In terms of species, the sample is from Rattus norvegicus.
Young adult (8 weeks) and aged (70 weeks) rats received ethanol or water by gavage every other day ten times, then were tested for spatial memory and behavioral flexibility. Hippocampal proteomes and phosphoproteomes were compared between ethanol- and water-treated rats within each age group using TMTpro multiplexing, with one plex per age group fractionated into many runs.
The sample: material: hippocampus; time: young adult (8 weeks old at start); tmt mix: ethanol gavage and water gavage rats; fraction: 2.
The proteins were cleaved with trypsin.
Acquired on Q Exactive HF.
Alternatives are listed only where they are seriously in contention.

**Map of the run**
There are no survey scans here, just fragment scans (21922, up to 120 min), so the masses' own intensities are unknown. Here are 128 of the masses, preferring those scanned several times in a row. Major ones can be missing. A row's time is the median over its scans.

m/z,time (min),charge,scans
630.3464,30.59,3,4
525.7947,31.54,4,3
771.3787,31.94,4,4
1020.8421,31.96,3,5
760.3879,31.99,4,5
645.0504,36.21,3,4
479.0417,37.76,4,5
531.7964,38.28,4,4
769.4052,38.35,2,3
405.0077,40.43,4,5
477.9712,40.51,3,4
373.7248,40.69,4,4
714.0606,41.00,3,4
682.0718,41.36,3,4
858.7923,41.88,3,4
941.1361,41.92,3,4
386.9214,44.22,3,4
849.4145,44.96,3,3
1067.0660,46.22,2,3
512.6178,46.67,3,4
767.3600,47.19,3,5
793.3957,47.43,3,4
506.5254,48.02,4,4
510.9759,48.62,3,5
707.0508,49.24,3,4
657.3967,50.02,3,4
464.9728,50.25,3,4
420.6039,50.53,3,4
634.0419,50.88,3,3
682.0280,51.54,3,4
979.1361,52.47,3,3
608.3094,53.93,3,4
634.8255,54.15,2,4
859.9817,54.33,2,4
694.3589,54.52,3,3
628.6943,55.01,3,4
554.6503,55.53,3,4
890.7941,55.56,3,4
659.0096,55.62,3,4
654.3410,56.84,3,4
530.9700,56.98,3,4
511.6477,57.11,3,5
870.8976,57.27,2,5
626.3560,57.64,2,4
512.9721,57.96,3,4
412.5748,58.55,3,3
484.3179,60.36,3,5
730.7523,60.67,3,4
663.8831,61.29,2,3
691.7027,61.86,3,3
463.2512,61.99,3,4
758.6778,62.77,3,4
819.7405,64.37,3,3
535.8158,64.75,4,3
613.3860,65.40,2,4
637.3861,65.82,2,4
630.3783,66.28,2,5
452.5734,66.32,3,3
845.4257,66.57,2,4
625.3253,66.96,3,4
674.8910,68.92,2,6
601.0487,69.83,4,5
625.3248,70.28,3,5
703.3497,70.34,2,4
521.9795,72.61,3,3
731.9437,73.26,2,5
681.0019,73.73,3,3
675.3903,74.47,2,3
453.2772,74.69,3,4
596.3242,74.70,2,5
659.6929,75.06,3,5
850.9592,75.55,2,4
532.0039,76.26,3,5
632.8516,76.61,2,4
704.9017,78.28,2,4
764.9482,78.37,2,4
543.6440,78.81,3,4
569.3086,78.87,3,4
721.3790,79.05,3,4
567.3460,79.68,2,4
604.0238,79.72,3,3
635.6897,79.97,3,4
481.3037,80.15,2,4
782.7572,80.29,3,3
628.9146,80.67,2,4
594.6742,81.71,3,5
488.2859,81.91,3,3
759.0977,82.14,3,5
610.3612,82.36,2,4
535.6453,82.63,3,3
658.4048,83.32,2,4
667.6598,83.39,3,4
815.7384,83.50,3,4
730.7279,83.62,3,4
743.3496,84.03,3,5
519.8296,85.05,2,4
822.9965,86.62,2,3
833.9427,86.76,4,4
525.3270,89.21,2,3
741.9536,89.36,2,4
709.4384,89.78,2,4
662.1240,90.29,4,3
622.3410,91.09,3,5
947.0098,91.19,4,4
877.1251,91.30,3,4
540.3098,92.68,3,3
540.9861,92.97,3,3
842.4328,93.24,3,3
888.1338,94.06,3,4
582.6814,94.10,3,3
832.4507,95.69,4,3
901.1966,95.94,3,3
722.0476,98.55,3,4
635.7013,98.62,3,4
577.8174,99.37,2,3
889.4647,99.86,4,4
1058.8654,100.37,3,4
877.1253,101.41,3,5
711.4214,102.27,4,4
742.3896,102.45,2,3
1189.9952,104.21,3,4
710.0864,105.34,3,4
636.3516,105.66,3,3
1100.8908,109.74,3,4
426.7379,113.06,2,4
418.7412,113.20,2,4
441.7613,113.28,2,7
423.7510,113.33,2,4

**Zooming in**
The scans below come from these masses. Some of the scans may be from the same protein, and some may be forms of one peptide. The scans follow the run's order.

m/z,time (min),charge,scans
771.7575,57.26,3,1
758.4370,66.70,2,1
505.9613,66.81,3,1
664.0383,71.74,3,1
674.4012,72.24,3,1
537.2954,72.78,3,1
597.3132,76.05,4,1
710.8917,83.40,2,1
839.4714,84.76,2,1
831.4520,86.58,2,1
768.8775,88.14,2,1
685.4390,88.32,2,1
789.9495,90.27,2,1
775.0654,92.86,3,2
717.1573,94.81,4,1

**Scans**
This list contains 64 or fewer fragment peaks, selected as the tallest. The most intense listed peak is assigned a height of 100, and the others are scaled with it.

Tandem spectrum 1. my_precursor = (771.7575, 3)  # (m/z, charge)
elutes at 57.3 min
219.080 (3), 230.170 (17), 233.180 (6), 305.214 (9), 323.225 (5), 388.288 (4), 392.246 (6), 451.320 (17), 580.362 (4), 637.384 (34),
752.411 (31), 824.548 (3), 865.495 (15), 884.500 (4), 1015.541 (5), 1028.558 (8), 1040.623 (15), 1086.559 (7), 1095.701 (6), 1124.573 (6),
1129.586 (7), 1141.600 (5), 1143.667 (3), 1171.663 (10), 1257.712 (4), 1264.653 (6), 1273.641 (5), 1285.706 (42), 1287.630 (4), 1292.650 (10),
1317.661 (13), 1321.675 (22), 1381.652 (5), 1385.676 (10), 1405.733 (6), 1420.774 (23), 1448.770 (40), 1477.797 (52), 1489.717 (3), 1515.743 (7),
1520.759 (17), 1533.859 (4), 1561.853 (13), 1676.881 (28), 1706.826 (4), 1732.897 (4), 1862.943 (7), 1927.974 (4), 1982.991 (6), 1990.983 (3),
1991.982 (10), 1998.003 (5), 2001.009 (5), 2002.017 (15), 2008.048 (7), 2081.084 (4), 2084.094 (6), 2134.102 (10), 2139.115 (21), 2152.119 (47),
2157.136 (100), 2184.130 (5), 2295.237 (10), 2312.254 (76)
Top candidate: (+304.21)-SK(+304.21)SEMNYIDGEK(+304.21)
How sure: almost certain
Matched peaks:
219.080 (3) "unknown", 230.170 (17) "unknown", 233.180 (6) "unknown", 305.214 (9) "cleaved tag", 323.225 (5) "unknown", 388.288 (4) "unknown", 392.246 (6) "b1", 451.320 (17) "y1", 580.362 (4) "y2", 637.384 (34) "y3",
752.411 (31) "y4", 824.548 (3) "b2", 865.495 (15) "y5", 884.500 (4) "unknown", 1015.541 (5) "unknown", 1028.558 (8) "y6", 1040.623 (15) "b4", 1086.559 (7) "unknown", 1095.701 (6) "unknown", 1124.573 (6) "unknown",
1129.586 (7) "unknown", 1141.600 (5) "unknown", 1143.667 (3) "a5", 1171.663 (10) "b5", 1257.712 (4) "a6", 1264.653 (6) "unknown", 1273.641 (5) "y8", 1285.706 (42) "b6", 1287.630 (4) "unknown", 1292.650 (10) "unknown",
1317.661 (13) "unknown", 1321.675 (22) "unknown", 1381.652 (5) "unknown", 1385.676 (10) "unknown", 1405.733 (6) "unknown", 1420.774 (23) "a7", 1448.770 (40) "b7", 1477.797 (52) "unknown", 1489.717 (3) "y10", 1515.743 (7) "unknown",
1520.759 (17) "unknown", 1533.859 (4) "a8", 1561.853 (13) "b8", 1676.881 (28) "b9", 1706.826 (4) "unknown", 1732.897 (4) "unknown", 1862.943 (7) "b11", 1927.974 (4) "unknown", 1982.991 (6) "unknown", 1990.983 (3) "unknown",
1991.982 (10) "unknown", 1998.003 (5) "unknown", 2001.009 (5) "unknown", 2002.017 (15) "unknown", 2008.048 (7) "unknown", 2081.084 (4) "unknown", 2084.094 (6) "unknown", 2134.102 (10) "unknown", 2139.115 (21) "unknown", 2152.119 (47) "unknown",
2157.136 (100) "unknown", 2184.130 (5) "unknown", 2295.237 (10) "unknown", 2312.254 (76) "unknown"

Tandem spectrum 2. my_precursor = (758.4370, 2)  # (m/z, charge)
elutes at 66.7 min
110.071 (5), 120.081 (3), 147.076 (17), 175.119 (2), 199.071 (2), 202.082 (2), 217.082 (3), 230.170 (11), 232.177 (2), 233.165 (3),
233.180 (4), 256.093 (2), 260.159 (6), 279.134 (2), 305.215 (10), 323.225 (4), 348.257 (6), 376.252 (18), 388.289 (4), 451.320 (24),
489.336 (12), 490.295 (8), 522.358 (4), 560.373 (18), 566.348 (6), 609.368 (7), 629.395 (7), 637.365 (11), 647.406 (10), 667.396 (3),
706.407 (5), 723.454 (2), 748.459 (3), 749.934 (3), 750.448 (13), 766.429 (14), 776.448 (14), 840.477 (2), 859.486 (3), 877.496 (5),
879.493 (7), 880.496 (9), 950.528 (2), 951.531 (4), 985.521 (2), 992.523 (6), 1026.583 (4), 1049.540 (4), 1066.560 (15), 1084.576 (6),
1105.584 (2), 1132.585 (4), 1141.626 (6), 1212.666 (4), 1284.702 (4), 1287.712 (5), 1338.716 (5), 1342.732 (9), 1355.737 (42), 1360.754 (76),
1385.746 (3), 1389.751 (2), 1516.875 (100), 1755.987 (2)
Top candidate: (+304.21)-ANFIEADK(+304.21)
How sure: almost certain
Matched peaks:
110.071 (5) "unknown", 120.081 (3) "imm F", 147.076 (17) "unknown", 175.119 (2) "unknown", 199.071 (2) "unknown", 202.082 (2) "unknown", 217.082 (3) "unknown", 230.170 (11) "unknown", 232.177 (2) "unknown", 233.165 (3) "unknown",
233.180 (4) "unknown", 256.093 (2) "unknown", 260.159 (6) "unknown", 279.134 (2) "unknown", 305.215 (10) "cleaved tag", 323.225 (4) "unknown", 348.257 (6) "a1", 376.252 (18) "b1", 388.289 (4) "unknown", 451.320 (24) "y1",
489.336 (12) "unknown", 490.295 (8) "b2", 522.358 (4) "unknown", 560.373 (18) "unknown", 566.348 (6) "y2", 609.368 (7) "a3", 629.395 (7) "unknown", 637.365 (11) "b3", 647.406 (10) "unknown", 667.396 (3) "unknown",
706.407 (5) "unknown", 723.454 (2) "unknown", 748.459 (3) "unknown", 749.934 (3) "unknown", 750.448 (13) "b4", 766.429 (14) "y4", 776.448 (14) "unknown", 840.477 (2) "unknown", 859.486 (3) "unknown", 877.496 (5) "unknown",
879.493 (7) "b5", 880.496 (9) "unknown", 950.528 (2) "b6", 951.531 (4) "unknown", 985.521 (2) "unknown", 992.523 (6) "unknown", 1026.583 (4) "y6", 1049.540 (4) "unknown", 1066.560 (15) "unknown", 1084.576 (6) "unknown",
1105.584 (2) "unknown", 1132.585 (4) "unknown", 1141.626 (6) "unknown", 1212.666 (4) "unknown", 1284.702 (4) "unknown", 1287.712 (5) "unknown", 1338.716 (5) "unknown", 1342.732 (9) "unknown", 1355.737 (42) "unknown", 1360.754 (76) "unknown",
1385.746 (3) "unknown", 1389.751 (2) "unknown", 1516.875 (100) "unknown", 1755.987 (2) "unknown"

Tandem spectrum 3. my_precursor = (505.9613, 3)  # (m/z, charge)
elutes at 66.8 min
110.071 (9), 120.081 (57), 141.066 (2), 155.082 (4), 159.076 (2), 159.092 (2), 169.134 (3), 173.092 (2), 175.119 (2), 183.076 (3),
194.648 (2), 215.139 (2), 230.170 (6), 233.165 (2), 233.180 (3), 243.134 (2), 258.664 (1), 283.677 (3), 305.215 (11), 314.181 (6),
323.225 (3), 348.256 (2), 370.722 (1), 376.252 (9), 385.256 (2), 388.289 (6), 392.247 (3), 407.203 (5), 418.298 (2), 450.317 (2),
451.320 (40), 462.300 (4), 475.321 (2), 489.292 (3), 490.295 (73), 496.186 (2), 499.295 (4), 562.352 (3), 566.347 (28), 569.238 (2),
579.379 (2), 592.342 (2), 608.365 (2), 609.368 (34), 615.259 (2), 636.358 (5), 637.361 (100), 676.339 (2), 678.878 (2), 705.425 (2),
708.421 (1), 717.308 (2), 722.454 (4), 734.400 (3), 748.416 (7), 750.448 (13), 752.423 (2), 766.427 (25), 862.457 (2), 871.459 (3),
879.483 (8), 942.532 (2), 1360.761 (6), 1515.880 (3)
The same neutral mass as scan 2, at another charge and at about the same time. Shared peaks include that scan's b1, b2, b3, b4, b5, y1, y2 and y4.
Top candidate: (+304.21)-ANFIEADK(+304.21)
How sure: almost certain
Matched peaks:
110.071 (9) "unknown", 120.081 (57) "imm F", 141.066 (2) "unknown", 155.082 (4) "unknown", 159.076 (2) "unknown", 159.092 (2) "unknown", 169.134 (3) "unknown", 173.092 (2) "unknown", 175.119 (2) "unknown", 183.076 (3) "unknown",
194.648 (2) "unknown", 215.139 (2) "internal IE-CO", 230.170 (6) "unknown", 233.165 (2) "unknown", 233.180 (3) "unknown", 243.134 (2) "internal IE", 258.664 (1) "unknown", 283.677 (3) "y2(2+)", 305.215 (11) "cleaved tag", 314.181 (6) "unknown",
323.225 (3) "unknown", 348.256 (2) "a1", 370.722 (1) "unknown", 376.252 (9) "b1", 385.256 (2) "unknown", 388.289 (6) "unknown", 392.247 (3) "unknown", 407.203 (5) "unknown", 418.298 (2) "unknown", 450.317 (2) "unknown",
451.320 (40) "y1", 462.300 (4) "a2", 475.321 (2) "unknown", 489.292 (3) "unknown", 490.295 (73) "b2", 496.186 (2) "unknown", 499.295 (4) "unknown", 562.352 (3) "unknown", 566.347 (28) "y2", 569.238 (2) "unknown",
579.379 (2) "unknown", 592.342 (2) "unknown", 608.365 (2) "unknown", 609.368 (34) "a3", 615.259 (2) "unknown", 636.358 (5) "unknown", 637.361 (100) "b3", 676.339 (2) "unknown", 678.878 (2) "unknown", 705.425 (2) "unknown",
708.421 (1) "unknown", 717.308 (2) "unknown", 722.454 (4) "a4", 734.400 (3) "unknown", 748.416 (7) "y4-H2O", 750.448 (13) "b4", 752.423 (2) "unknown", 766.427 (25) "y4", 862.457 (2) "b5-NH3", 871.459 (3) "unknown",
879.483 (8) "b5", 942.532 (2) "unknown", 1360.761 (6) "unknown", 1515.880 (3) "unknown"

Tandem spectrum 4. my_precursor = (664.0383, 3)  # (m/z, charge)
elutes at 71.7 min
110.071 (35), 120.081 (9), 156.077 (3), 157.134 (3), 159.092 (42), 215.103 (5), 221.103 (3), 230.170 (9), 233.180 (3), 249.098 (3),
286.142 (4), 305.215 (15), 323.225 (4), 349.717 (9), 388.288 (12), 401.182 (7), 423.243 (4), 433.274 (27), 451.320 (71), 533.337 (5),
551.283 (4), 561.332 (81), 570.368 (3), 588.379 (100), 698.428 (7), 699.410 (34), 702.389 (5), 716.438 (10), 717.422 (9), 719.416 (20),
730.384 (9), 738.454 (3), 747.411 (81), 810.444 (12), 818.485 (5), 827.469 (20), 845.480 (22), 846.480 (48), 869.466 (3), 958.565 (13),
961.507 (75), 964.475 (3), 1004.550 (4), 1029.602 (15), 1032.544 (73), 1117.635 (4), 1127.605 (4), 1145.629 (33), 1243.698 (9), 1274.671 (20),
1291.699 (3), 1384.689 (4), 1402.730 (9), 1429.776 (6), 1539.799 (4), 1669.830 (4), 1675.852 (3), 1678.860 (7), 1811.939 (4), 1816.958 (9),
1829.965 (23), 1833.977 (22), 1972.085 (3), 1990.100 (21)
Top candidate: (+304.21)-QQWVDAIEQHK(+304.21)
How sure: almost certain
Matched peaks:
110.071 (35) "imm H", 120.081 (9) "unknown", 156.077 (3) "unknown", 157.134 (3) "unknown", 159.092 (42) "imm W", 215.103 (5) "internal VD", 221.103 (3) "unknown", 230.170 (9) "unknown", 233.180 (3) "unknown", 249.098 (3) "unknown",
286.142 (4) "internal VDA", 305.215 (15) "cleaved tag", 323.225 (4) "unknown", 349.717 (9) "unknown", 388.288 (12) "unknown", 401.182 (7) "internal WVD", 423.243 (4) "y4(2+)", 433.274 (27) "b1", 451.320 (71) "y1", 533.337 (5) "a2",
551.283 (4) "unknown", 561.332 (81) "b2", 570.368 (3) "y2-H2O", 588.379 (100) "y2", 698.428 (7) "y3-H2O", 699.410 (34) "y3-NH3", 702.389 (5) "unknown", 716.438 (10) "y3", 717.422 (9) "unknown", 719.416 (20) "a3",
730.384 (9) "b3-NH3", 738.454 (3) "unknown", 747.411 (81) "b3", 810.444 (12) "unknown", 818.485 (5) "a4", 827.469 (20) "y4-H2O", 845.480 (22) "y4", 846.480 (48) "b4", 869.466 (3) "unknown", 958.565 (13) "y5",
961.507 (75) "b5", 964.475 (3) "unknown", 1004.550 (4) "a6", 1029.602 (15) "y6", 1032.544 (73) "b6", 1117.635 (4) "a7", 1127.605 (4) "unknown", 1145.629 (33) "b7", 1243.698 (9) "y8", 1274.671 (20) "b8",
1291.699 (3) "unknown", 1384.689 (4) "unknown", 1402.730 (9) "b9", 1429.776 (6) "y9", 1539.799 (4) "b10", 1669.830 (4) "unknown", 1675.852 (3) "unknown", 1678.860 (7) "unknown", 1811.939 (4) "unknown", 1816.958 (9) "unknown",
1829.965 (23) "unknown", 1833.977 (22) "unknown", 1972.085 (3) "unknown", 1990.100 (21) "precursor"

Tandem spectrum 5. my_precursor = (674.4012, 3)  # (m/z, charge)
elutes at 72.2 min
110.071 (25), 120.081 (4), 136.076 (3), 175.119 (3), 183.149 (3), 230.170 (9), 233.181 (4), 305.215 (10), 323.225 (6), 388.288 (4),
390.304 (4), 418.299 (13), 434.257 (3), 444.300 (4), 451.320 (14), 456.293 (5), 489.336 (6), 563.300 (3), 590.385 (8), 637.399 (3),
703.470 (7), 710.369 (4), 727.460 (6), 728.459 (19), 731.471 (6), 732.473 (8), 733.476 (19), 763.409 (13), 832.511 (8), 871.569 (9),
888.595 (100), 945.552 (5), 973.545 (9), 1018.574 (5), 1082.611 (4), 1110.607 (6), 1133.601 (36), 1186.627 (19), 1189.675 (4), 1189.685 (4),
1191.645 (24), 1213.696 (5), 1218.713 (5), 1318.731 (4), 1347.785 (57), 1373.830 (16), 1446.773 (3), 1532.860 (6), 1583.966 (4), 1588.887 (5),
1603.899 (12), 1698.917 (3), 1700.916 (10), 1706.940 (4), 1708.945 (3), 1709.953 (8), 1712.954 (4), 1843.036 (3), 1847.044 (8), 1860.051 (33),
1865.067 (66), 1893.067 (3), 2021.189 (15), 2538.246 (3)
Top candidate: (+304.21)-LATLEGEDPALRK(+304.21)
How sure: almost certain
Matched peaks:
110.071 (25) "unknown", 120.081 (4) "unknown", 136.076 (3) "unknown", 175.119 (3) "unknown", 183.149 (3) "unknown", 230.170 (9) "unknown", 233.181 (4) "unknown", 305.215 (10) "cleaved tag", 323.225 (6) "unknown", 388.288 (4) "unknown",
390.304 (4) "a1", 418.299 (13) "b1", 434.257 (3) "unknown", 444.300 (4) "unknown", 451.320 (14) "y1", 456.293 (5) "unknown", 489.336 (6) "b2", 563.300 (3) "unknown", 590.385 (8) "b3", 637.399 (3) "unknown",
703.470 (7) "b4", 710.369 (4) "unknown", 727.460 (6) "unknown", 728.459 (19) "unknown", 731.471 (6) "unknown", 732.473 (8) "unknown", 733.476 (19) "unknown", 763.409 (13) "unknown", 832.511 (8) "b5", 871.569 (9) "y5-NH3",
888.595 (100) "y5", 945.552 (5) "unknown", 973.545 (9) "unknown", 1018.574 (5) "b7", 1082.611 (4) "unknown", 1110.607 (6) "unknown", 1133.601 (36) "b8", 1186.627 (19) "unknown", 1189.675 (4) "unknown", 1189.685 (4) "y8",
1191.645 (24) "unknown", 1213.696 (5) "unknown", 1218.713 (5) "unknown", 1318.731 (4) "y9", 1347.785 (57) "unknown", 1373.830 (16) "unknown", 1446.773 (3) "unknown", 1532.860 (6) "y11", 1583.966 (4) "unknown", 1588.887 (5) "unknown",
1603.899 (12) "y12", 1698.917 (3) "unknown", 1700.916 (10) "unknown", 1706.940 (4) "unknown", 1708.945 (3) "unknown", 1709.953 (8) "unknown", 1712.954 (4) "unknown", 1843.036 (3) "unknown", 1847.044 (8) "unknown", 1860.051 (33) "unknown",
1865.067 (66) "unknown", 1893.067 (3) "unknown", 2021.189 (15) "precursor", 2538.246 (3) "unknown"

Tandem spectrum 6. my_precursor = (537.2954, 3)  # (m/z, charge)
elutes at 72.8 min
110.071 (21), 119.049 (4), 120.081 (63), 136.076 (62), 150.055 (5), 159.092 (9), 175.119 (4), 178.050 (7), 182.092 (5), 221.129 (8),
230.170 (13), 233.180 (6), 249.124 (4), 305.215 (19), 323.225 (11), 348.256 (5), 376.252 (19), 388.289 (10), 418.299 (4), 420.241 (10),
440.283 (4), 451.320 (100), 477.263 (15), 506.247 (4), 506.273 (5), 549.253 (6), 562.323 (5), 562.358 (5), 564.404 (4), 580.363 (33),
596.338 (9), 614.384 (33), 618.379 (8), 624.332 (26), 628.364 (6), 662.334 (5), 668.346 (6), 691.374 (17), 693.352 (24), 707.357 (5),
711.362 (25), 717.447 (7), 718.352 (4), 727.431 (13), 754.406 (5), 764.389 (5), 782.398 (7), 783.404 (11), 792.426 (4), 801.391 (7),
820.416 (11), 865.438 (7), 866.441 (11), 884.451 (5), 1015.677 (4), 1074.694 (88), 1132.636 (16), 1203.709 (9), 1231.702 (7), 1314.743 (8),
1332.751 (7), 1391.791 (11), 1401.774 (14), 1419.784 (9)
Top candidate: (+304.21)-DGFSATFEK(+304.21)
How sure: almost certain
Matched peaks:
110.071 (21) "unknown", 119.049 (4) "unknown", 120.081 (63) "imm F", 136.076 (62) "unknown", 150.055 (5) "unknown", 159.092 (9) "unknown", 175.119 (4) "unknown", 178.050 (7) "unknown", 182.092 (5) "unknown", 221.129 (8) "unknown",
230.170 (13) "unknown", 233.180 (6) "unknown", 249.124 (4) "unknown", 305.215 (19) "cleaved tag", 323.225 (11) "unknown", 348.256 (5) "unknown", 376.252 (19) "unknown", 388.289 (10) "unknown", 418.299 (4) "unknown", 420.241 (10) "b1",
440.283 (4) "unknown", 451.320 (100) "y1", 477.263 (15) "b2", 506.247 (4) "unknown", 506.273 (5) "unknown", 549.253 (6) "unknown", 562.323 (5) "unknown", 562.358 (5) "y2-H2O", 564.404 (4) "unknown", 580.363 (33) "y2",
596.338 (9) "a3", 614.384 (33) "unknown", 618.379 (8) "unknown", 624.332 (26) "b3", 628.364 (6) "unknown", 662.334 (5) "unknown", 668.346 (6) "unknown", 691.374 (17) "unknown", 693.352 (24) "b4-H2O", 707.357 (5) "unknown",
711.362 (25) "b4", 717.447 (7) "unknown", 718.352 (4) "unknown", 727.431 (13) "y3", 754.406 (5) "a5", 764.389 (5) "b5-H2O", 782.398 (7) "b5", 783.404 (11) "unknown", 792.426 (4) "unknown", 801.391 (7) "unknown",
820.416 (11) "unknown", 865.438 (7) "b6-H2O", 866.441 (11) "unknown", 884.451 (5) "unknown", 1015.677 (4) "unknown", 1074.694 (88) "unknown", 1132.636 (16) "unknown", 1203.709 (9) "unknown", 1231.702 (7) "unknown", 1314.743 (8) "unknown",
1332.751 (7) "unknown", 1391.791 (11) "unknown", 1401.774 (14) "unknown", 1419.784 (9) "unknown"

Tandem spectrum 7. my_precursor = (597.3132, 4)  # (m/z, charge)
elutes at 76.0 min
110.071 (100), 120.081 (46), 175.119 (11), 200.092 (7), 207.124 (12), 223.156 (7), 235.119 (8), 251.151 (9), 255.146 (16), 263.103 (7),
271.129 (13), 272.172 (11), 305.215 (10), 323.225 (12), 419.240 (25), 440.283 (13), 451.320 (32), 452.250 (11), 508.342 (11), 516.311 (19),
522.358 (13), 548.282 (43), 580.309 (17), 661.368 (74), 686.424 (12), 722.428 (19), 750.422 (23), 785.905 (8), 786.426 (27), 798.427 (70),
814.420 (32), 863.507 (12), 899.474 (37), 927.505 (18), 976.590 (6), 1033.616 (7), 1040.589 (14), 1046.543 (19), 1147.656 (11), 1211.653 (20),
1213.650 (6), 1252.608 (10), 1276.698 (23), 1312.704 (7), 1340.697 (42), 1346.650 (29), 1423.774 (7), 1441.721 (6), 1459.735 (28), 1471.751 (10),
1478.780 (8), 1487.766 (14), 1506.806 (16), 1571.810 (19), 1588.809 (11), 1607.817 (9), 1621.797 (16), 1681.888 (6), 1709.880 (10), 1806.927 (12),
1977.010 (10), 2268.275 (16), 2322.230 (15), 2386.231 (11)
Top candidate: (+304.21)-M(+15.99)QPHLLGNEFTHLEFPR
How sure: almost certain
Matched peaks:
110.071 (100) "imm H", 120.081 (46) "imm F", 175.119 (11) "y1", 200.092 (7) "unknown", 207.124 (12) "internal PH-CO", 223.156 (7) "internal HL-CO", 235.119 (8) "internal PH", 251.151 (9) "internal HL", 255.146 (16) "y2-NH3", 263.103 (7) "unknown",
271.129 (13) "unknown", 272.172 (11) "y2", 305.215 (10) "cleaved tag", 323.225 (12) "unknown", 419.240 (25) "y3", 440.283 (13) "unknown", 451.320 (32) "unknown", 452.250 (11) "b1", 508.342 (11) "unknown", 516.311 (19) "b2-CH4SO",
522.358 (13) "unknown", 548.282 (43) "y4", 580.309 (17) "b2", 661.368 (74) "y5", 686.424 (12) "unknown", 722.428 (19) "unknown", 750.422 (23) "b4-CH4SO", 785.905 (8) "b11-H2O(2+)", 786.426 (27) "a4", 798.427 (70) "y6",
814.420 (32) "b4", 863.507 (12) "b5-CH4SO", 899.474 (37) "y7", 927.505 (18) "b5", 976.590 (6) "b6-CH4SO", 1033.616 (7) "b7-CH4SO", 1040.589 (14) "b6", 1046.543 (19) "y8", 1147.656 (11) "b8-CH4SO", 1211.653 (20) "b8",
1213.650 (6) "unknown", 1252.608 (10) "unknown", 1276.698 (23) "b9-CH4SO", 1312.704 (7) "a9", 1340.697 (42) "b9", 1346.650 (29) "y11", 1423.774 (7) "b10-CH4SO", 1441.721 (6) "y12-H2O", 1459.735 (28) "y12", 1471.751 (10) "unknown",
1478.780 (8) "unknown", 1487.766 (14) "b10", 1506.806 (16) "unknown", 1571.810 (19) "unknown", 1588.809 (11) "b11", 1607.817 (9) "unknown", 1621.797 (16) "unknown", 1681.888 (6) "unknown", 1709.880 (10) "y14", 1806.927 (12) "y15",
1977.010 (10) "unknown", 2268.275 (16) "unknown", 2322.230 (15) "unknown", 2386.231 (11) "precursor"

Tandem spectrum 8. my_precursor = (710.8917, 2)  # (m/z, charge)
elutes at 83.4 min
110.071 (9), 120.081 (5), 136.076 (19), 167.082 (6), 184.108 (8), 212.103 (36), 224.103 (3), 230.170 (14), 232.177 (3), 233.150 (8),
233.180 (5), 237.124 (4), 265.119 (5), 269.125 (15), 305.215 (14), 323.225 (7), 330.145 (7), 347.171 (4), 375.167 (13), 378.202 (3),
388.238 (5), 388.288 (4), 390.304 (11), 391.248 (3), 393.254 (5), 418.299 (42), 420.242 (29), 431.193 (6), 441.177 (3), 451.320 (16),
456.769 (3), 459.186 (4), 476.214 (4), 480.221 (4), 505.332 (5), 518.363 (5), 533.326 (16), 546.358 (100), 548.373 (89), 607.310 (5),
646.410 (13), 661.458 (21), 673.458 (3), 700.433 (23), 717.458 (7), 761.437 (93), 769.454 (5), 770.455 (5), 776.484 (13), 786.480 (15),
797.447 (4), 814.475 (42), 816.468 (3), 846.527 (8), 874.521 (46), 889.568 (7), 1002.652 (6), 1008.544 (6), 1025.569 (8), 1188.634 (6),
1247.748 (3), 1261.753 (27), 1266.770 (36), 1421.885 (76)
Top candidate: (+304.21)-IQPGNPNYTL
How sure: almost certain
Matched peaks:
110.071 (9) "unknown", 120.081 (5) "unknown", 136.076 (19) "imm Y", 167.082 (6) "unknown", 184.108 (8) "unknown", 212.103 (36) "unknown", 224.103 (3) "unknown", 230.170 (14) "unknown", 232.177 (3) "unknown", 233.150 (8) "y2",
233.180 (5) "unknown", 237.124 (4) "unknown", 265.119 (5) "unknown", 269.125 (15) "internal PGN", 305.215 (14) "cleaved tag", 323.225 (7) "unknown", 330.145 (7) "unknown", 347.171 (4) "unknown", 375.167 (13) "internal PNY", 378.202 (3) "y3-H2O",
388.238 (5) "unknown", 388.288 (4) "unknown", 390.304 (11) "a1", 391.248 (3) "unknown", 393.254 (5) "unknown", 418.299 (42) "b1", 420.242 (29) "unknown", 431.193 (6) "unknown", 441.177 (3) "unknown", 451.320 (16) "unknown",
456.769 (3) "unknown", 459.186 (4) "unknown", 476.214 (4) "internal PNYT", 480.221 (4) "internal PGNPN", 505.332 (5) "unknown", 518.363 (5) "a2", 533.326 (16) "unknown", 546.358 (100) "b2", 548.373 (89) "unknown", 607.310 (5) "y5",
646.410 (13) "unknown", 661.458 (21) "unknown", 673.458 (3) "unknown", 700.433 (23) "b4", 717.458 (7) "unknown", 761.437 (93) "unknown", 769.454 (5) "unknown", 770.455 (5) "unknown", 776.484 (13) "unknown", 786.480 (15) "a5",
797.447 (4) "b5-NH3", 814.475 (42) "b5", 816.468 (3) "unknown", 846.527 (8) "unknown", 874.521 (46) "unknown", 889.568 (7) "unknown", 1002.652 (6) "unknown", 1008.544 (6) "b7-NH3", 1025.569 (8) "b7", 1188.634 (6) "b8",
1247.748 (3) "unknown", 1261.753 (27) "unknown", 1266.770 (36) "unknown", 1421.885 (76) "unknown"

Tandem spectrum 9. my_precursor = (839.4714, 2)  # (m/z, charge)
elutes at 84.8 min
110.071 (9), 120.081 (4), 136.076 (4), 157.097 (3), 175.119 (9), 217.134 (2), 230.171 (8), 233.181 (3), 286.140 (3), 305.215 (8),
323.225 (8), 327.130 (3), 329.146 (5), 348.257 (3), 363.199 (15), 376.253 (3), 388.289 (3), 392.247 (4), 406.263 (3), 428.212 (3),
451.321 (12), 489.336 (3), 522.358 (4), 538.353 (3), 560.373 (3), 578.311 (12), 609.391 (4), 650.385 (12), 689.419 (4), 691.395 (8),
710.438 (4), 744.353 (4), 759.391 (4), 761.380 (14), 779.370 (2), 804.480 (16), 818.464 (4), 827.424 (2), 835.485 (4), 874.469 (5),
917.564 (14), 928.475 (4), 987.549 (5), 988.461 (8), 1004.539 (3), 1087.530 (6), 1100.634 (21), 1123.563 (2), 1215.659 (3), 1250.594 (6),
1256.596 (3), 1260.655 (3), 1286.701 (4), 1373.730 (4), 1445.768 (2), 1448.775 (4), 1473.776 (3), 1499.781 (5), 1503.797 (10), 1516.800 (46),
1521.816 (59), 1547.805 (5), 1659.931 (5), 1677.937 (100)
Top candidate: (+304.21)-SADLLLPSVDTSR
How sure: almost certain
Matched peaks:
110.071 (9) "unknown", 120.081 (4) "unknown", 136.076 (4) "unknown", 157.097 (3) "unknown", 175.119 (9) "y1", 217.134 (2) "unknown", 230.171 (8) "unknown", 233.181 (3) "unknown", 286.140 (3) "unknown", 305.215 (8) "cleaved tag",
323.225 (8) "unknown", 327.130 (3) "unknown", 329.146 (5) "unknown", 348.257 (3) "unknown", 363.199 (15) "y3", 376.253 (3) "unknown", 388.289 (3) "unknown", 392.247 (4) "b1", 406.263 (3) "unknown", 428.212 (3) "unknown",
451.321 (12) "unknown", 489.336 (3) "unknown", 522.358 (4) "unknown", 538.353 (3) "unknown", 560.373 (3) "unknown", 578.311 (12) "b3", 609.391 (4) "unknown", 650.385 (12) "unknown", 689.419 (4) "unknown", 691.395 (8) "b4",
710.438 (4) "unknown", 744.353 (4) "y7-NH3", 759.391 (4) "unknown", 761.380 (14) "y7", 779.370 (2) "unknown", 804.480 (16) "b5", 818.464 (4) "unknown", 827.424 (2) "unknown", 835.485 (4) "unknown", 874.469 (5) "y8",
917.564 (14) "b6", 928.475 (4) "unknown", 987.549 (5) "y9", 988.461 (8) "unknown", 1004.539 (3) "unknown", 1087.530 (6) "unknown", 1100.634 (21) "y10", 1123.563 (2) "unknown", 1215.659 (3) "y11", 1250.594 (6) "unknown",
1256.596 (3) "unknown", 1260.655 (3) "unknown", 1286.701 (4) "y12", 1373.730 (4) "unknown", 1445.768 (2) "unknown", 1448.775 (4) "unknown", 1473.776 (3) "unknown", 1499.781 (5) "unknown", 1503.797 (10) "unknown", 1516.800 (46) "unknown",
1521.816 (59) "unknown", 1547.805 (5) "unknown", 1659.931 (5) "unknown", 1677.937 (100) "precursor"

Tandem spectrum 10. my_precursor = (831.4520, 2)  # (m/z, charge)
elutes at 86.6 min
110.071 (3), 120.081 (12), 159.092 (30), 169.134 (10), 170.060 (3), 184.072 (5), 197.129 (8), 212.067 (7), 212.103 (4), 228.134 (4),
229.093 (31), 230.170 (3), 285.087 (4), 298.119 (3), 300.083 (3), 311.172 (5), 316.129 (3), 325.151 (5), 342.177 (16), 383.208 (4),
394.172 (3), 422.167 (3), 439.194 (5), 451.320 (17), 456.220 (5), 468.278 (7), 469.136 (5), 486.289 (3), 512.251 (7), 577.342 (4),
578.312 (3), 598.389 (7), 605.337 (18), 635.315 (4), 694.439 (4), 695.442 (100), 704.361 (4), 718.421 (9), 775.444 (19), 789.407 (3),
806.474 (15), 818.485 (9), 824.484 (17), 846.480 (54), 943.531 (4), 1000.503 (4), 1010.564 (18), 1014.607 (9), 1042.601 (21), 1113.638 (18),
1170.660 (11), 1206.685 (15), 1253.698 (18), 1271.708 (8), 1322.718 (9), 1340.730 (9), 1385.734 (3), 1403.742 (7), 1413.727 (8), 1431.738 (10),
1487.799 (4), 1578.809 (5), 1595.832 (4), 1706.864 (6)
Top candidate: NNLNPVWEPFK(+304.21)
How sure: almost certain
Matched peaks:
110.071 (3) "unknown", 120.081 (12) "imm F", 159.092 (30) "imm W", 169.134 (10) "internal PV-CO", 170.060 (3) "unknown", 184.072 (5) "unknown", 197.129 (8) "internal PV", 212.067 (7) "b2-NH3", 212.103 (4) "internal NP", 228.134 (4) "internal NL",
229.093 (31) "b2", 230.170 (3) "unknown", 285.087 (4) "unknown", 298.119 (3) "internal WE-H2O", 300.083 (3) "unknown", 311.172 (5) "internal NPV", 316.129 (3) "internal WE", 325.151 (5) "b3-NH3", 342.177 (16) "b3", 383.208 (4) "internal PVW",
394.172 (3) "unknown", 422.167 (3) "unknown", 439.194 (5) "b4-NH3", 451.320 (17) "y1", 456.220 (5) "b4", 468.278 (7) "unknown", 469.136 (5) "unknown", 486.289 (3) "unknown", 512.251 (7) "internal PVWE", 577.342 (4) "unknown",
578.312 (3) "unknown", 598.389 (7) "y2", 605.337 (18) "unknown", 635.315 (4) "b6-NH3", 694.439 (4) "unknown", 695.442 (100) "y3", 704.361 (4) "unknown", 718.421 (9) "unknown", 775.444 (19) "unknown", 789.407 (3) "unknown",
806.474 (15) "y4-H2O", 818.485 (9) "unknown", 824.484 (17) "y4", 846.480 (54) "unknown", 943.531 (4) "unknown", 1000.503 (4) "unknown", 1010.564 (18) "y5", 1014.607 (9) "unknown", 1042.601 (21) "unknown", 1113.638 (18) "unknown",
1170.660 (11) "unknown", 1206.685 (15) "y7", 1253.698 (18) "unknown", 1271.708 (8) "unknown", 1322.718 (9) "unknown", 1340.730 (9) "unknown", 1385.734 (3) "unknown", 1403.742 (7) "unknown", 1413.727 (8) "unknown", 1431.738 (10) "unknown",
1487.799 (4) "unknown", 1578.809 (5) "unknown", 1595.832 (4) "unknown", 1706.864 (6) "unknown"

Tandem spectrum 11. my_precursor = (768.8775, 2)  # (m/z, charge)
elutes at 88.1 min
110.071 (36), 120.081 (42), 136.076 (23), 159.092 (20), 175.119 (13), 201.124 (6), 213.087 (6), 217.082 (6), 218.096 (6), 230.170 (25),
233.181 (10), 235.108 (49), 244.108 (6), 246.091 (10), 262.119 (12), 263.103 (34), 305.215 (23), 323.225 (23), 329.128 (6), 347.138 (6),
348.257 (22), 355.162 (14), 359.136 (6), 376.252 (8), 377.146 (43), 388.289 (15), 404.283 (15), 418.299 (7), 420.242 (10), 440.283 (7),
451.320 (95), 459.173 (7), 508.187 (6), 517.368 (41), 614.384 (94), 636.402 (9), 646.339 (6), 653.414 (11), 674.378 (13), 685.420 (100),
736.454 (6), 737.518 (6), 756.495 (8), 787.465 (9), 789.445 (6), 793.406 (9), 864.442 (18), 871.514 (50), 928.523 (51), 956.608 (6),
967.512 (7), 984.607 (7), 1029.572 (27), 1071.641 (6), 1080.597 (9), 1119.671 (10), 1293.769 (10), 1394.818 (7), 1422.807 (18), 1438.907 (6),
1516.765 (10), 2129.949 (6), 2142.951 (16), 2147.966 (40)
Top candidate: DFNMTGWAYK(+304.21)
How sure: almost certain
Matched peaks:
110.071 (36) "unknown", 120.081 (42) "imm F", 136.076 (23) "imm Y", 159.092 (20) "imm W", 175.119 (13) "unknown", 201.124 (6) "unknown", 213.087 (6) "unknown", 217.082 (6) "unknown", 218.096 (6) "internal NM-CO", 230.170 (25) "unknown",
233.181 (10) "unknown", 235.108 (49) "a2", 244.108 (6) "internal GW", 246.091 (10) "internal NM", 262.119 (12) "internal FN", 263.103 (34) "b2", 305.215 (23) "cleaved tag", 323.225 (23) "unknown", 329.128 (6) "internal NMT-H2O", 347.138 (6) "internal NMT",
348.257 (22) "unknown", 355.162 (14) "unknown", 359.136 (6) "b3-H2O", 376.252 (8) "unknown", 377.146 (43) "b3", 388.289 (15) "unknown", 404.283 (15) "unknown", 418.299 (7) "unknown", 420.242 (10) "unknown", 440.283 (7) "unknown",
451.320 (95) "y1", 459.173 (7) "unknown", 508.187 (6) "b4", 517.368 (41) "unknown", 614.384 (94) "y2", 636.402 (9) "unknown", 646.339 (6) "unknown", 653.414 (11) "unknown", 674.378 (13) "unknown", 685.420 (100) "y3",
736.454 (6) "unknown", 737.518 (6) "unknown", 756.495 (8) "unknown", 787.465 (9) "unknown", 789.445 (6) "unknown", 793.406 (9) "unknown", 864.442 (18) "unknown", 871.514 (50) "unknown", 928.523 (51) "y5", 956.608 (6) "unknown",
967.512 (7) "unknown", 984.607 (7) "unknown", 1029.572 (27) "y6", 1071.641 (6) "unknown", 1080.597 (9) "unknown", 1119.671 (10) "unknown", 1293.769 (10) "unknown", 1394.818 (7) "unknown", 1422.807 (18) "unknown", 1438.907 (6) "unknown",
1516.765 (10) "unknown", 2129.949 (6) "unknown", 2142.951 (16) "unknown", 2147.966 (40) "unknown"

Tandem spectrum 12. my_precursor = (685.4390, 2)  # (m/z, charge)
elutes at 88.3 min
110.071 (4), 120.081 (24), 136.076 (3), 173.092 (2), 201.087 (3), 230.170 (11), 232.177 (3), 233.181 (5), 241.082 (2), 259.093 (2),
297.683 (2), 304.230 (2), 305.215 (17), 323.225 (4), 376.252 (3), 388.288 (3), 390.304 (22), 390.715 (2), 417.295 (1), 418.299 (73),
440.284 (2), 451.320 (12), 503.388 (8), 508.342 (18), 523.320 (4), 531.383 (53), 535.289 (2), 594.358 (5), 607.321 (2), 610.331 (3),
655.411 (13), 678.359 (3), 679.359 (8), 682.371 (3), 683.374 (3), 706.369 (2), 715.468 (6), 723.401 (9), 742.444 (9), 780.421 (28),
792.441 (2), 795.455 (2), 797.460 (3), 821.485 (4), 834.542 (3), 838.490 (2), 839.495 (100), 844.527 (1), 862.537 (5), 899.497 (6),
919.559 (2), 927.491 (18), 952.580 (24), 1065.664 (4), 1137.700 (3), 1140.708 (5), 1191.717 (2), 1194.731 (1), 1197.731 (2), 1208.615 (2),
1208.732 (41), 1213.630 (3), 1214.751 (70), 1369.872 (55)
Top candidate: (+304.21)-LLPSFGK(+304.21)
How sure: almost certain
Matched peaks:
110.071 (4) "unknown", 120.081 (24) "imm F", 136.076 (3) "unknown", 173.092 (2) "unknown", 201.087 (3) "unknown", 230.170 (11) "unknown", 232.177 (3) "unknown", 233.181 (5) "unknown", 241.082 (2) "unknown", 259.093 (2) "unknown",
297.683 (2) "unknown", 304.230 (2) "unknown", 305.215 (17) "cleaved tag", 323.225 (4) "unknown", 376.252 (3) "unknown", 388.288 (3) "unknown", 390.304 (22) "a1", 390.715 (2) "unknown", 417.295 (1) "unknown", 418.299 (73) "b1",
440.284 (2) "unknown", 451.320 (12) "y1", 503.388 (8) "a2", 508.342 (18) "y2", 523.320 (4) "unknown", 531.383 (53) "b2", 535.289 (2) "unknown", 594.358 (5) "unknown", 607.321 (2) "unknown", 610.331 (3) "unknown",
655.411 (13) "y3", 678.359 (3) "unknown", 679.359 (8) "unknown", 682.371 (3) "unknown", 683.374 (3) "unknown", 706.369 (2) "unknown", 715.468 (6) "b4", 723.401 (9) "unknown", 742.444 (9) "y4", 780.421 (28) "unknown",
792.441 (2) "unknown", 795.455 (2) "unknown", 797.460 (3) "unknown", 821.485 (4) "y5-H2O", 834.542 (3) "a5", 838.490 (2) "unknown", 839.495 (100) "y5", 844.527 (1) "b5-H2O", 862.537 (5) "b5", 899.497 (6) "unknown",
919.559 (2) "b6", 927.491 (18) "unknown", 952.580 (24) "y6", 1065.664 (4) "unknown", 1137.700 (3) "unknown", 1140.708 (5) "unknown", 1191.717 (2) "unknown", 1194.731 (1) "unknown", 1197.731 (2) "unknown", 1208.615 (2) "unknown",
1208.732 (41) "unknown", 1213.630 (3) "unknown", 1214.751 (70) "unknown", 1369.872 (55) "precursor"

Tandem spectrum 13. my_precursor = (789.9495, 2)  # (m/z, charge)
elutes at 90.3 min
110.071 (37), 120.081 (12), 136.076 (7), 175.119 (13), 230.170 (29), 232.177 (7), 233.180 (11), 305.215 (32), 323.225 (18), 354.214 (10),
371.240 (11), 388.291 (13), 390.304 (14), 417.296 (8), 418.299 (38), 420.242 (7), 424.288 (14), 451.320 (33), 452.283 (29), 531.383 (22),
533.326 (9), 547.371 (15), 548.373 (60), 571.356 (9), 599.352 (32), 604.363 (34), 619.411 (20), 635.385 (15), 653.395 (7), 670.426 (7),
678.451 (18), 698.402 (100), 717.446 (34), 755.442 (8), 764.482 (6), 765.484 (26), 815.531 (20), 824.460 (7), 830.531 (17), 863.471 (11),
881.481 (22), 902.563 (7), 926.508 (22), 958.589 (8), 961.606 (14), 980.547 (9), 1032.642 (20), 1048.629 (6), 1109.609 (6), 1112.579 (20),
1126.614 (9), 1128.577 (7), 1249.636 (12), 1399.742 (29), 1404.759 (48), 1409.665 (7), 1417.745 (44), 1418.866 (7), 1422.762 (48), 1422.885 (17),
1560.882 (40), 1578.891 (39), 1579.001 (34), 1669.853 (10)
Top candidate: no peptide assigned

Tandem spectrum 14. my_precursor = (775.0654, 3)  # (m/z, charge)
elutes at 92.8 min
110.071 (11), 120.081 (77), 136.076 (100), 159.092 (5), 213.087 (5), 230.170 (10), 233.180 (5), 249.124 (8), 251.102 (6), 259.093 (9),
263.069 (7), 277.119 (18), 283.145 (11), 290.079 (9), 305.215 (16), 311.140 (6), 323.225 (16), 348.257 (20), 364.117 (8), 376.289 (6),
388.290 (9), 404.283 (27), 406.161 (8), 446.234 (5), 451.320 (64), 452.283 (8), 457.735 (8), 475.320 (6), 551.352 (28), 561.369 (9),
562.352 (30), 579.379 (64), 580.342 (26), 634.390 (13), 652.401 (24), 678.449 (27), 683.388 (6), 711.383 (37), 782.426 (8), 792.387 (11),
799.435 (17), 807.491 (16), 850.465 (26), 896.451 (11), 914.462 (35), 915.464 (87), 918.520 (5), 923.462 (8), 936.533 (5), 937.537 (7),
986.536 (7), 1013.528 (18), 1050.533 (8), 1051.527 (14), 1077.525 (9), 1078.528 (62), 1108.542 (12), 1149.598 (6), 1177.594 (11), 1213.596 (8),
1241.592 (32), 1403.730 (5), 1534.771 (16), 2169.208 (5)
Top candidate: (+304.21)-VFTM(+15.99)DYYFEEVQK(+304.21)
How sure: almost certain
Matched peaks:
110.071 (11) "unknown", 120.081 (77) "imm F", 136.076 (100) "imm Y", 159.092 (5) "unknown", 213.087 (5) "unknown", 230.170 (10) "unknown", 233.180 (5) "unknown", 249.124 (8) "internal FT", 251.102 (6) "unknown", 259.093 (9) "internal EE",
263.069 (7) "internal M(+15.99)D", 277.119 (18) "internal FE", 283.145 (11) "internal YF-CO", 290.079 (9) "unknown", 305.215 (16) "cleaved tag", 311.140 (6) "internal YF", 323.225 (16) "unknown", 348.257 (20) "unknown", 364.117 (8) "internal TM(+15.99)D", 376.289 (6) "a1",
388.290 (9) "unknown", 404.283 (27) "b1", 406.161 (8) "internal FEE", 446.234 (5) "unknown", 451.320 (64) "y1", 452.283 (8) "unknown", 457.735 (8) "unknown", 475.320 (6) "unknown", 551.352 (28) "b2", 561.369 (9) "y2-H2O",
562.352 (30) "y2-NH3", 579.379 (64) "y2", 580.342 (26) "unknown", 634.390 (13) "b3-H2O", 652.401 (24) "b3", 678.449 (27) "y3", 683.388 (6) "unknown", 711.383 (37) "unknown", 782.426 (8) "unknown", 792.387 (11) "unknown",
799.435 (17) "b4", 807.491 (16) "y4", 850.465 (26) "b5-CH4SO", 896.451 (11) "b5-H2O", 914.462 (35) "b5", 915.464 (87) "unknown", 918.520 (5) "y5-H2O", 923.462 (8) "unknown", 936.533 (5) "y5", 937.537 (7) "unknown",
986.536 (7) "unknown", 1013.528 (18) "b6-CH4SO", 1050.533 (8) "unknown", 1051.527 (14) "unknown", 1077.525 (9) "b6", 1078.528 (62) "unknown", 1108.542 (12) "unknown", 1149.598 (6) "unknown", 1177.594 (11) "unknown", 1213.596 (8) "unknown",
1241.592 (32) "unknown", 1403.730 (5) "unknown", 1534.771 (16) "unknown", 2169.208 (5) "unknown"

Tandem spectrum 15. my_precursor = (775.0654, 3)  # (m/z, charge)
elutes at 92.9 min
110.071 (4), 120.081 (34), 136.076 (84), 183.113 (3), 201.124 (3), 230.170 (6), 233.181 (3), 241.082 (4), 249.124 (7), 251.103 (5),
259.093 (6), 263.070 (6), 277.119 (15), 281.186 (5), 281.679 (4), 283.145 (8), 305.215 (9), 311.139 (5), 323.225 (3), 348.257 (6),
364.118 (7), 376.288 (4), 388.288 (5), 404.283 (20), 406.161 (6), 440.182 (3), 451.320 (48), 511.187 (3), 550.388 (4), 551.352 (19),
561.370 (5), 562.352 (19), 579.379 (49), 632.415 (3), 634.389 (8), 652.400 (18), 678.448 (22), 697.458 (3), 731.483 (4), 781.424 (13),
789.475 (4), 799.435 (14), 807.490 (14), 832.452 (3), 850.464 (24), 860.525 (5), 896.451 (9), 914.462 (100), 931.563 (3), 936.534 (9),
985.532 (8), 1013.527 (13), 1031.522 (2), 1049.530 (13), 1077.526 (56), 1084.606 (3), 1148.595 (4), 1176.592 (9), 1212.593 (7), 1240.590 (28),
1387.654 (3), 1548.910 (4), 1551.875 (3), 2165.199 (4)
The same precursor as scan 14 and at about the same time. Shared peaks include that scan's b4, b5, b6, y1, y2, y3, y4 and y5.
Top candidate: (+304.21)-VFTM(+15.99)DYYFEEVQK(+304.21)
How sure: almost certain
Matched peaks:
110.071 (4) "unknown", 120.081 (34) "imm F", 136.076 (84) "imm Y", 183.113 (3) "unknown", 201.124 (3) "unknown", 230.170 (6) "unknown", 233.181 (3) "unknown", 241.082 (4) "internal EE-H2O", 249.124 (7) "internal FT", 251.103 (5) "unknown",
259.093 (6) "internal EE", 263.070 (6) "internal M(+15.99)D", 277.119 (15) "internal FE", 281.186 (5) "unknown", 281.679 (4) "y2-NH3(2+)", 283.145 (8) "internal YF-CO", 305.215 (9) "cleaved tag", 311.139 (5) "internal YF", 323.225 (3) "unknown", 348.257 (6) "unknown",
364.118 (7) "internal TM(+15.99)D", 376.288 (4) "a1", 388.288 (5) "unknown", 404.283 (20) "b1", 406.161 (6) "internal FEE", 440.182 (3) "internal YFE", 451.320 (48) "y1", 511.187 (3) "internal FTM(+15.99)D", 550.388 (4) "unknown", 551.352 (19) "b2",
561.370 (5) "y2-H2O", 562.352 (19) "y2-NH3", 579.379 (49) "y2", 632.415 (3) "unknown", 634.389 (8) "b3-H2O", 652.400 (18) "b3", 678.448 (22) "y3", 697.458 (3) "unknown", 731.483 (4) "unknown", 781.424 (13) "b4-H2O",
789.475 (4) "y4-H2O", 799.435 (14) "b4", 807.490 (14) "y4", 832.452 (3) "unknown", 850.464 (24) "b5-CH4SO", 860.525 (5) "unknown", 896.451 (9) "b5-H2O", 914.462 (100) "b5", 931.563 (3) "unknown", 936.534 (9) "y5",
985.532 (8) "unknown", 1013.527 (13) "b6-CH4SO", 1031.522 (2) "unknown", 1049.530 (13) "a6", 1077.526 (56) "b6", 1084.606 (3) "unknown", 1148.595 (4) "unknown", 1176.592 (9) "b7-CH4SO", 1212.593 (7) "a7", 1240.590 (28) "b7",
1387.654 (3) "b8", 1548.910 (4) "unknown", 1551.875 (3) "unknown", 2165.199 (4) "unknown"

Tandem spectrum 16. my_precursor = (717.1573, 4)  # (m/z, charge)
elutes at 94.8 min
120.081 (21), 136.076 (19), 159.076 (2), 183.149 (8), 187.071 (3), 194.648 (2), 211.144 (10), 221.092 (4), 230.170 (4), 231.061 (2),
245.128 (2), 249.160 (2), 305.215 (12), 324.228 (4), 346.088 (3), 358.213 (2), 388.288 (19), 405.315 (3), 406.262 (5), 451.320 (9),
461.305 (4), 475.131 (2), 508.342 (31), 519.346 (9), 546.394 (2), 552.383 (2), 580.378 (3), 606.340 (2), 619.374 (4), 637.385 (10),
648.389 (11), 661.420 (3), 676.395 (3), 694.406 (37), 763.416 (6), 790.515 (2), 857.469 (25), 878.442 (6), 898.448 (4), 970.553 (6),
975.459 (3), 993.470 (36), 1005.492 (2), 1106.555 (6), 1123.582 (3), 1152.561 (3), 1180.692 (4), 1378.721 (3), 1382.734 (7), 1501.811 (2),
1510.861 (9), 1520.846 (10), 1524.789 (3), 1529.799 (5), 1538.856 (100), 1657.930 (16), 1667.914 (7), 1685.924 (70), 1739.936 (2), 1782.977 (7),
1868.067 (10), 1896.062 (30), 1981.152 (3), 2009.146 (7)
Top candidate: (+304.21)-TIEDDDLK(+304.21)FPLIYGEGK(+304.21)
How sure: almost certain
Matched peaks:
120.081 (21) "imm F", 136.076 (19) "imm Y", 159.076 (2) "internal GE-CO", 183.149 (8) "internal PL-CO", 187.071 (3) "internal GE", 194.648 (2) "unknown", 211.144 (10) "internal PL", 221.092 (4) "internal YG", 230.170 (4) "unknown", 231.061 (2) "internal DD",
245.128 (2) "internal FP", 249.160 (2) "unknown", 305.215 (12) "cleaved tag", 324.228 (4) "internal PLI", 346.088 (3) "internal DDD", 358.213 (2) "internal FPL", 388.288 (19) "unknown", 405.315 (3) "unknown", 406.262 (5) "b1", 451.320 (9) "y1",
461.305 (4) "unknown", 475.131 (2) "internal EDDD", 508.342 (31) "y2", 519.346 (9) "b2", 546.394 (2) "internal LK(+304.21)", 552.383 (2) "internal K(+304.21)F-CO", 580.378 (3) "internal K(+304.21)F", 606.340 (2) "unknown", 619.374 (4) "y3-H2O", 637.385 (10) "y3",
648.389 (11) "b3", 661.420 (3) "internal DLK(+304.21)", 676.395 (3) "y4-H2O", 694.406 (37) "y4", 763.416 (6) "b4", 790.515 (2) "internal LK(+304.21)FP", 857.469 (25) "y5", 878.442 (6) "b5", 898.448 (4) "unknown", 970.553 (6) "y6",
975.459 (3) "b6-H2O", 993.470 (36) "b6", 1005.492 (2) "unknown", 1106.555 (6) "b7", 1123.582 (3) "unknown", 1152.561 (3) "unknown", 1180.692 (4) "y8", 1378.721 (3) "unknown", 1382.734 (7) "unknown", 1501.811 (2) "unknown",
1510.861 (9) "a8", 1520.846 (10) "b8-H2O", 1524.789 (3) "unknown", 1529.799 (5) "unknown", 1538.856 (100) "b8", 1657.930 (16) "a9", 1667.914 (7) "b9-H2O", 1685.924 (70) "b9", 1739.936 (2) "unknown", 1782.977 (7) "b10",
1868.067 (10) "a11", 1896.062 (30) "b11", 1981.152 (3) "a12", 2009.146 (7) "b12"

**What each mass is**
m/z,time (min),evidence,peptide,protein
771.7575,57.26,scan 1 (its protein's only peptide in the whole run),(+304.21)-SK(+304.21)SEMNYIDGEK(+304.21),Sorbs1 (rests on one peptide)
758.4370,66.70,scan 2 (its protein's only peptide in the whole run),(+304.21)-ANFIEADK(+304.21),Arfgef2 (rests on one peptide)
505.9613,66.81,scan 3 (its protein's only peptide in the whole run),(+304.21)-ANFIEADK(+304.21),Arfgef2 (rests on one peptide)
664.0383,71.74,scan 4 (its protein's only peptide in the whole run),(+304.21)-QQWVDAIEQHK(+304.21),Cert1 (rests on one peptide)
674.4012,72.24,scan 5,(+304.21)-LATLEGEDPALRK(+304.21),Psd2
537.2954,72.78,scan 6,(+304.21)-DGFSATFEK(+304.21),Psd2
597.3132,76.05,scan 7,(+304.21)-M(+15.99)QPHLLGNEFTHLEFPR,Ppm1h
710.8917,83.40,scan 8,(+304.21)-IQPGNPNYTL,Ap2b1
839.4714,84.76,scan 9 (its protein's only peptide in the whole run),(+304.21)-SADLLLPSVDTSR,Anks1a (rests on one peptide)
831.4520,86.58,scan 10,NNLNPVWEPFK(+304.21),Cpne7
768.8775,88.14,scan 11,DFNMTGWAYK(+304.21),Ppm1h
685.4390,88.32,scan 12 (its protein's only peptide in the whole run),(+304.21)-LLPSFGK(+304.21),Ampd3 (rests on one peptide)
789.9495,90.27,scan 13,unlabelled,-
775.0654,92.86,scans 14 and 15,(+304.21)-VFTM(+15.99)DYYFEEVQK(+304.21),Cpne7
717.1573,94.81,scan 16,(+304.21)-TIEDDDLK(+304.21)FPLIYGEGK(+304.21),Ppm1h

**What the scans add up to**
- Scans 5 and 6: 2 peptides of Pleckstrin and Sec7 domain containing 2 (Psd2, A0ABK0L6K1). These scans cover residues 196-204 and 793-805 of its 833 residues.
- Scans 7, 11 and 16: 3 peptides of Protein phosphatase 1H (Ppm1h, Q5M821). These scans cover residues 320-336 and 351-377 of its 513 residues.
- Scans 10, 14 and 15: 2 peptides of Copine-7 (Cpne7, H1UBN0). These scans cover residues 74-86 and 199-209 of its 556 residues.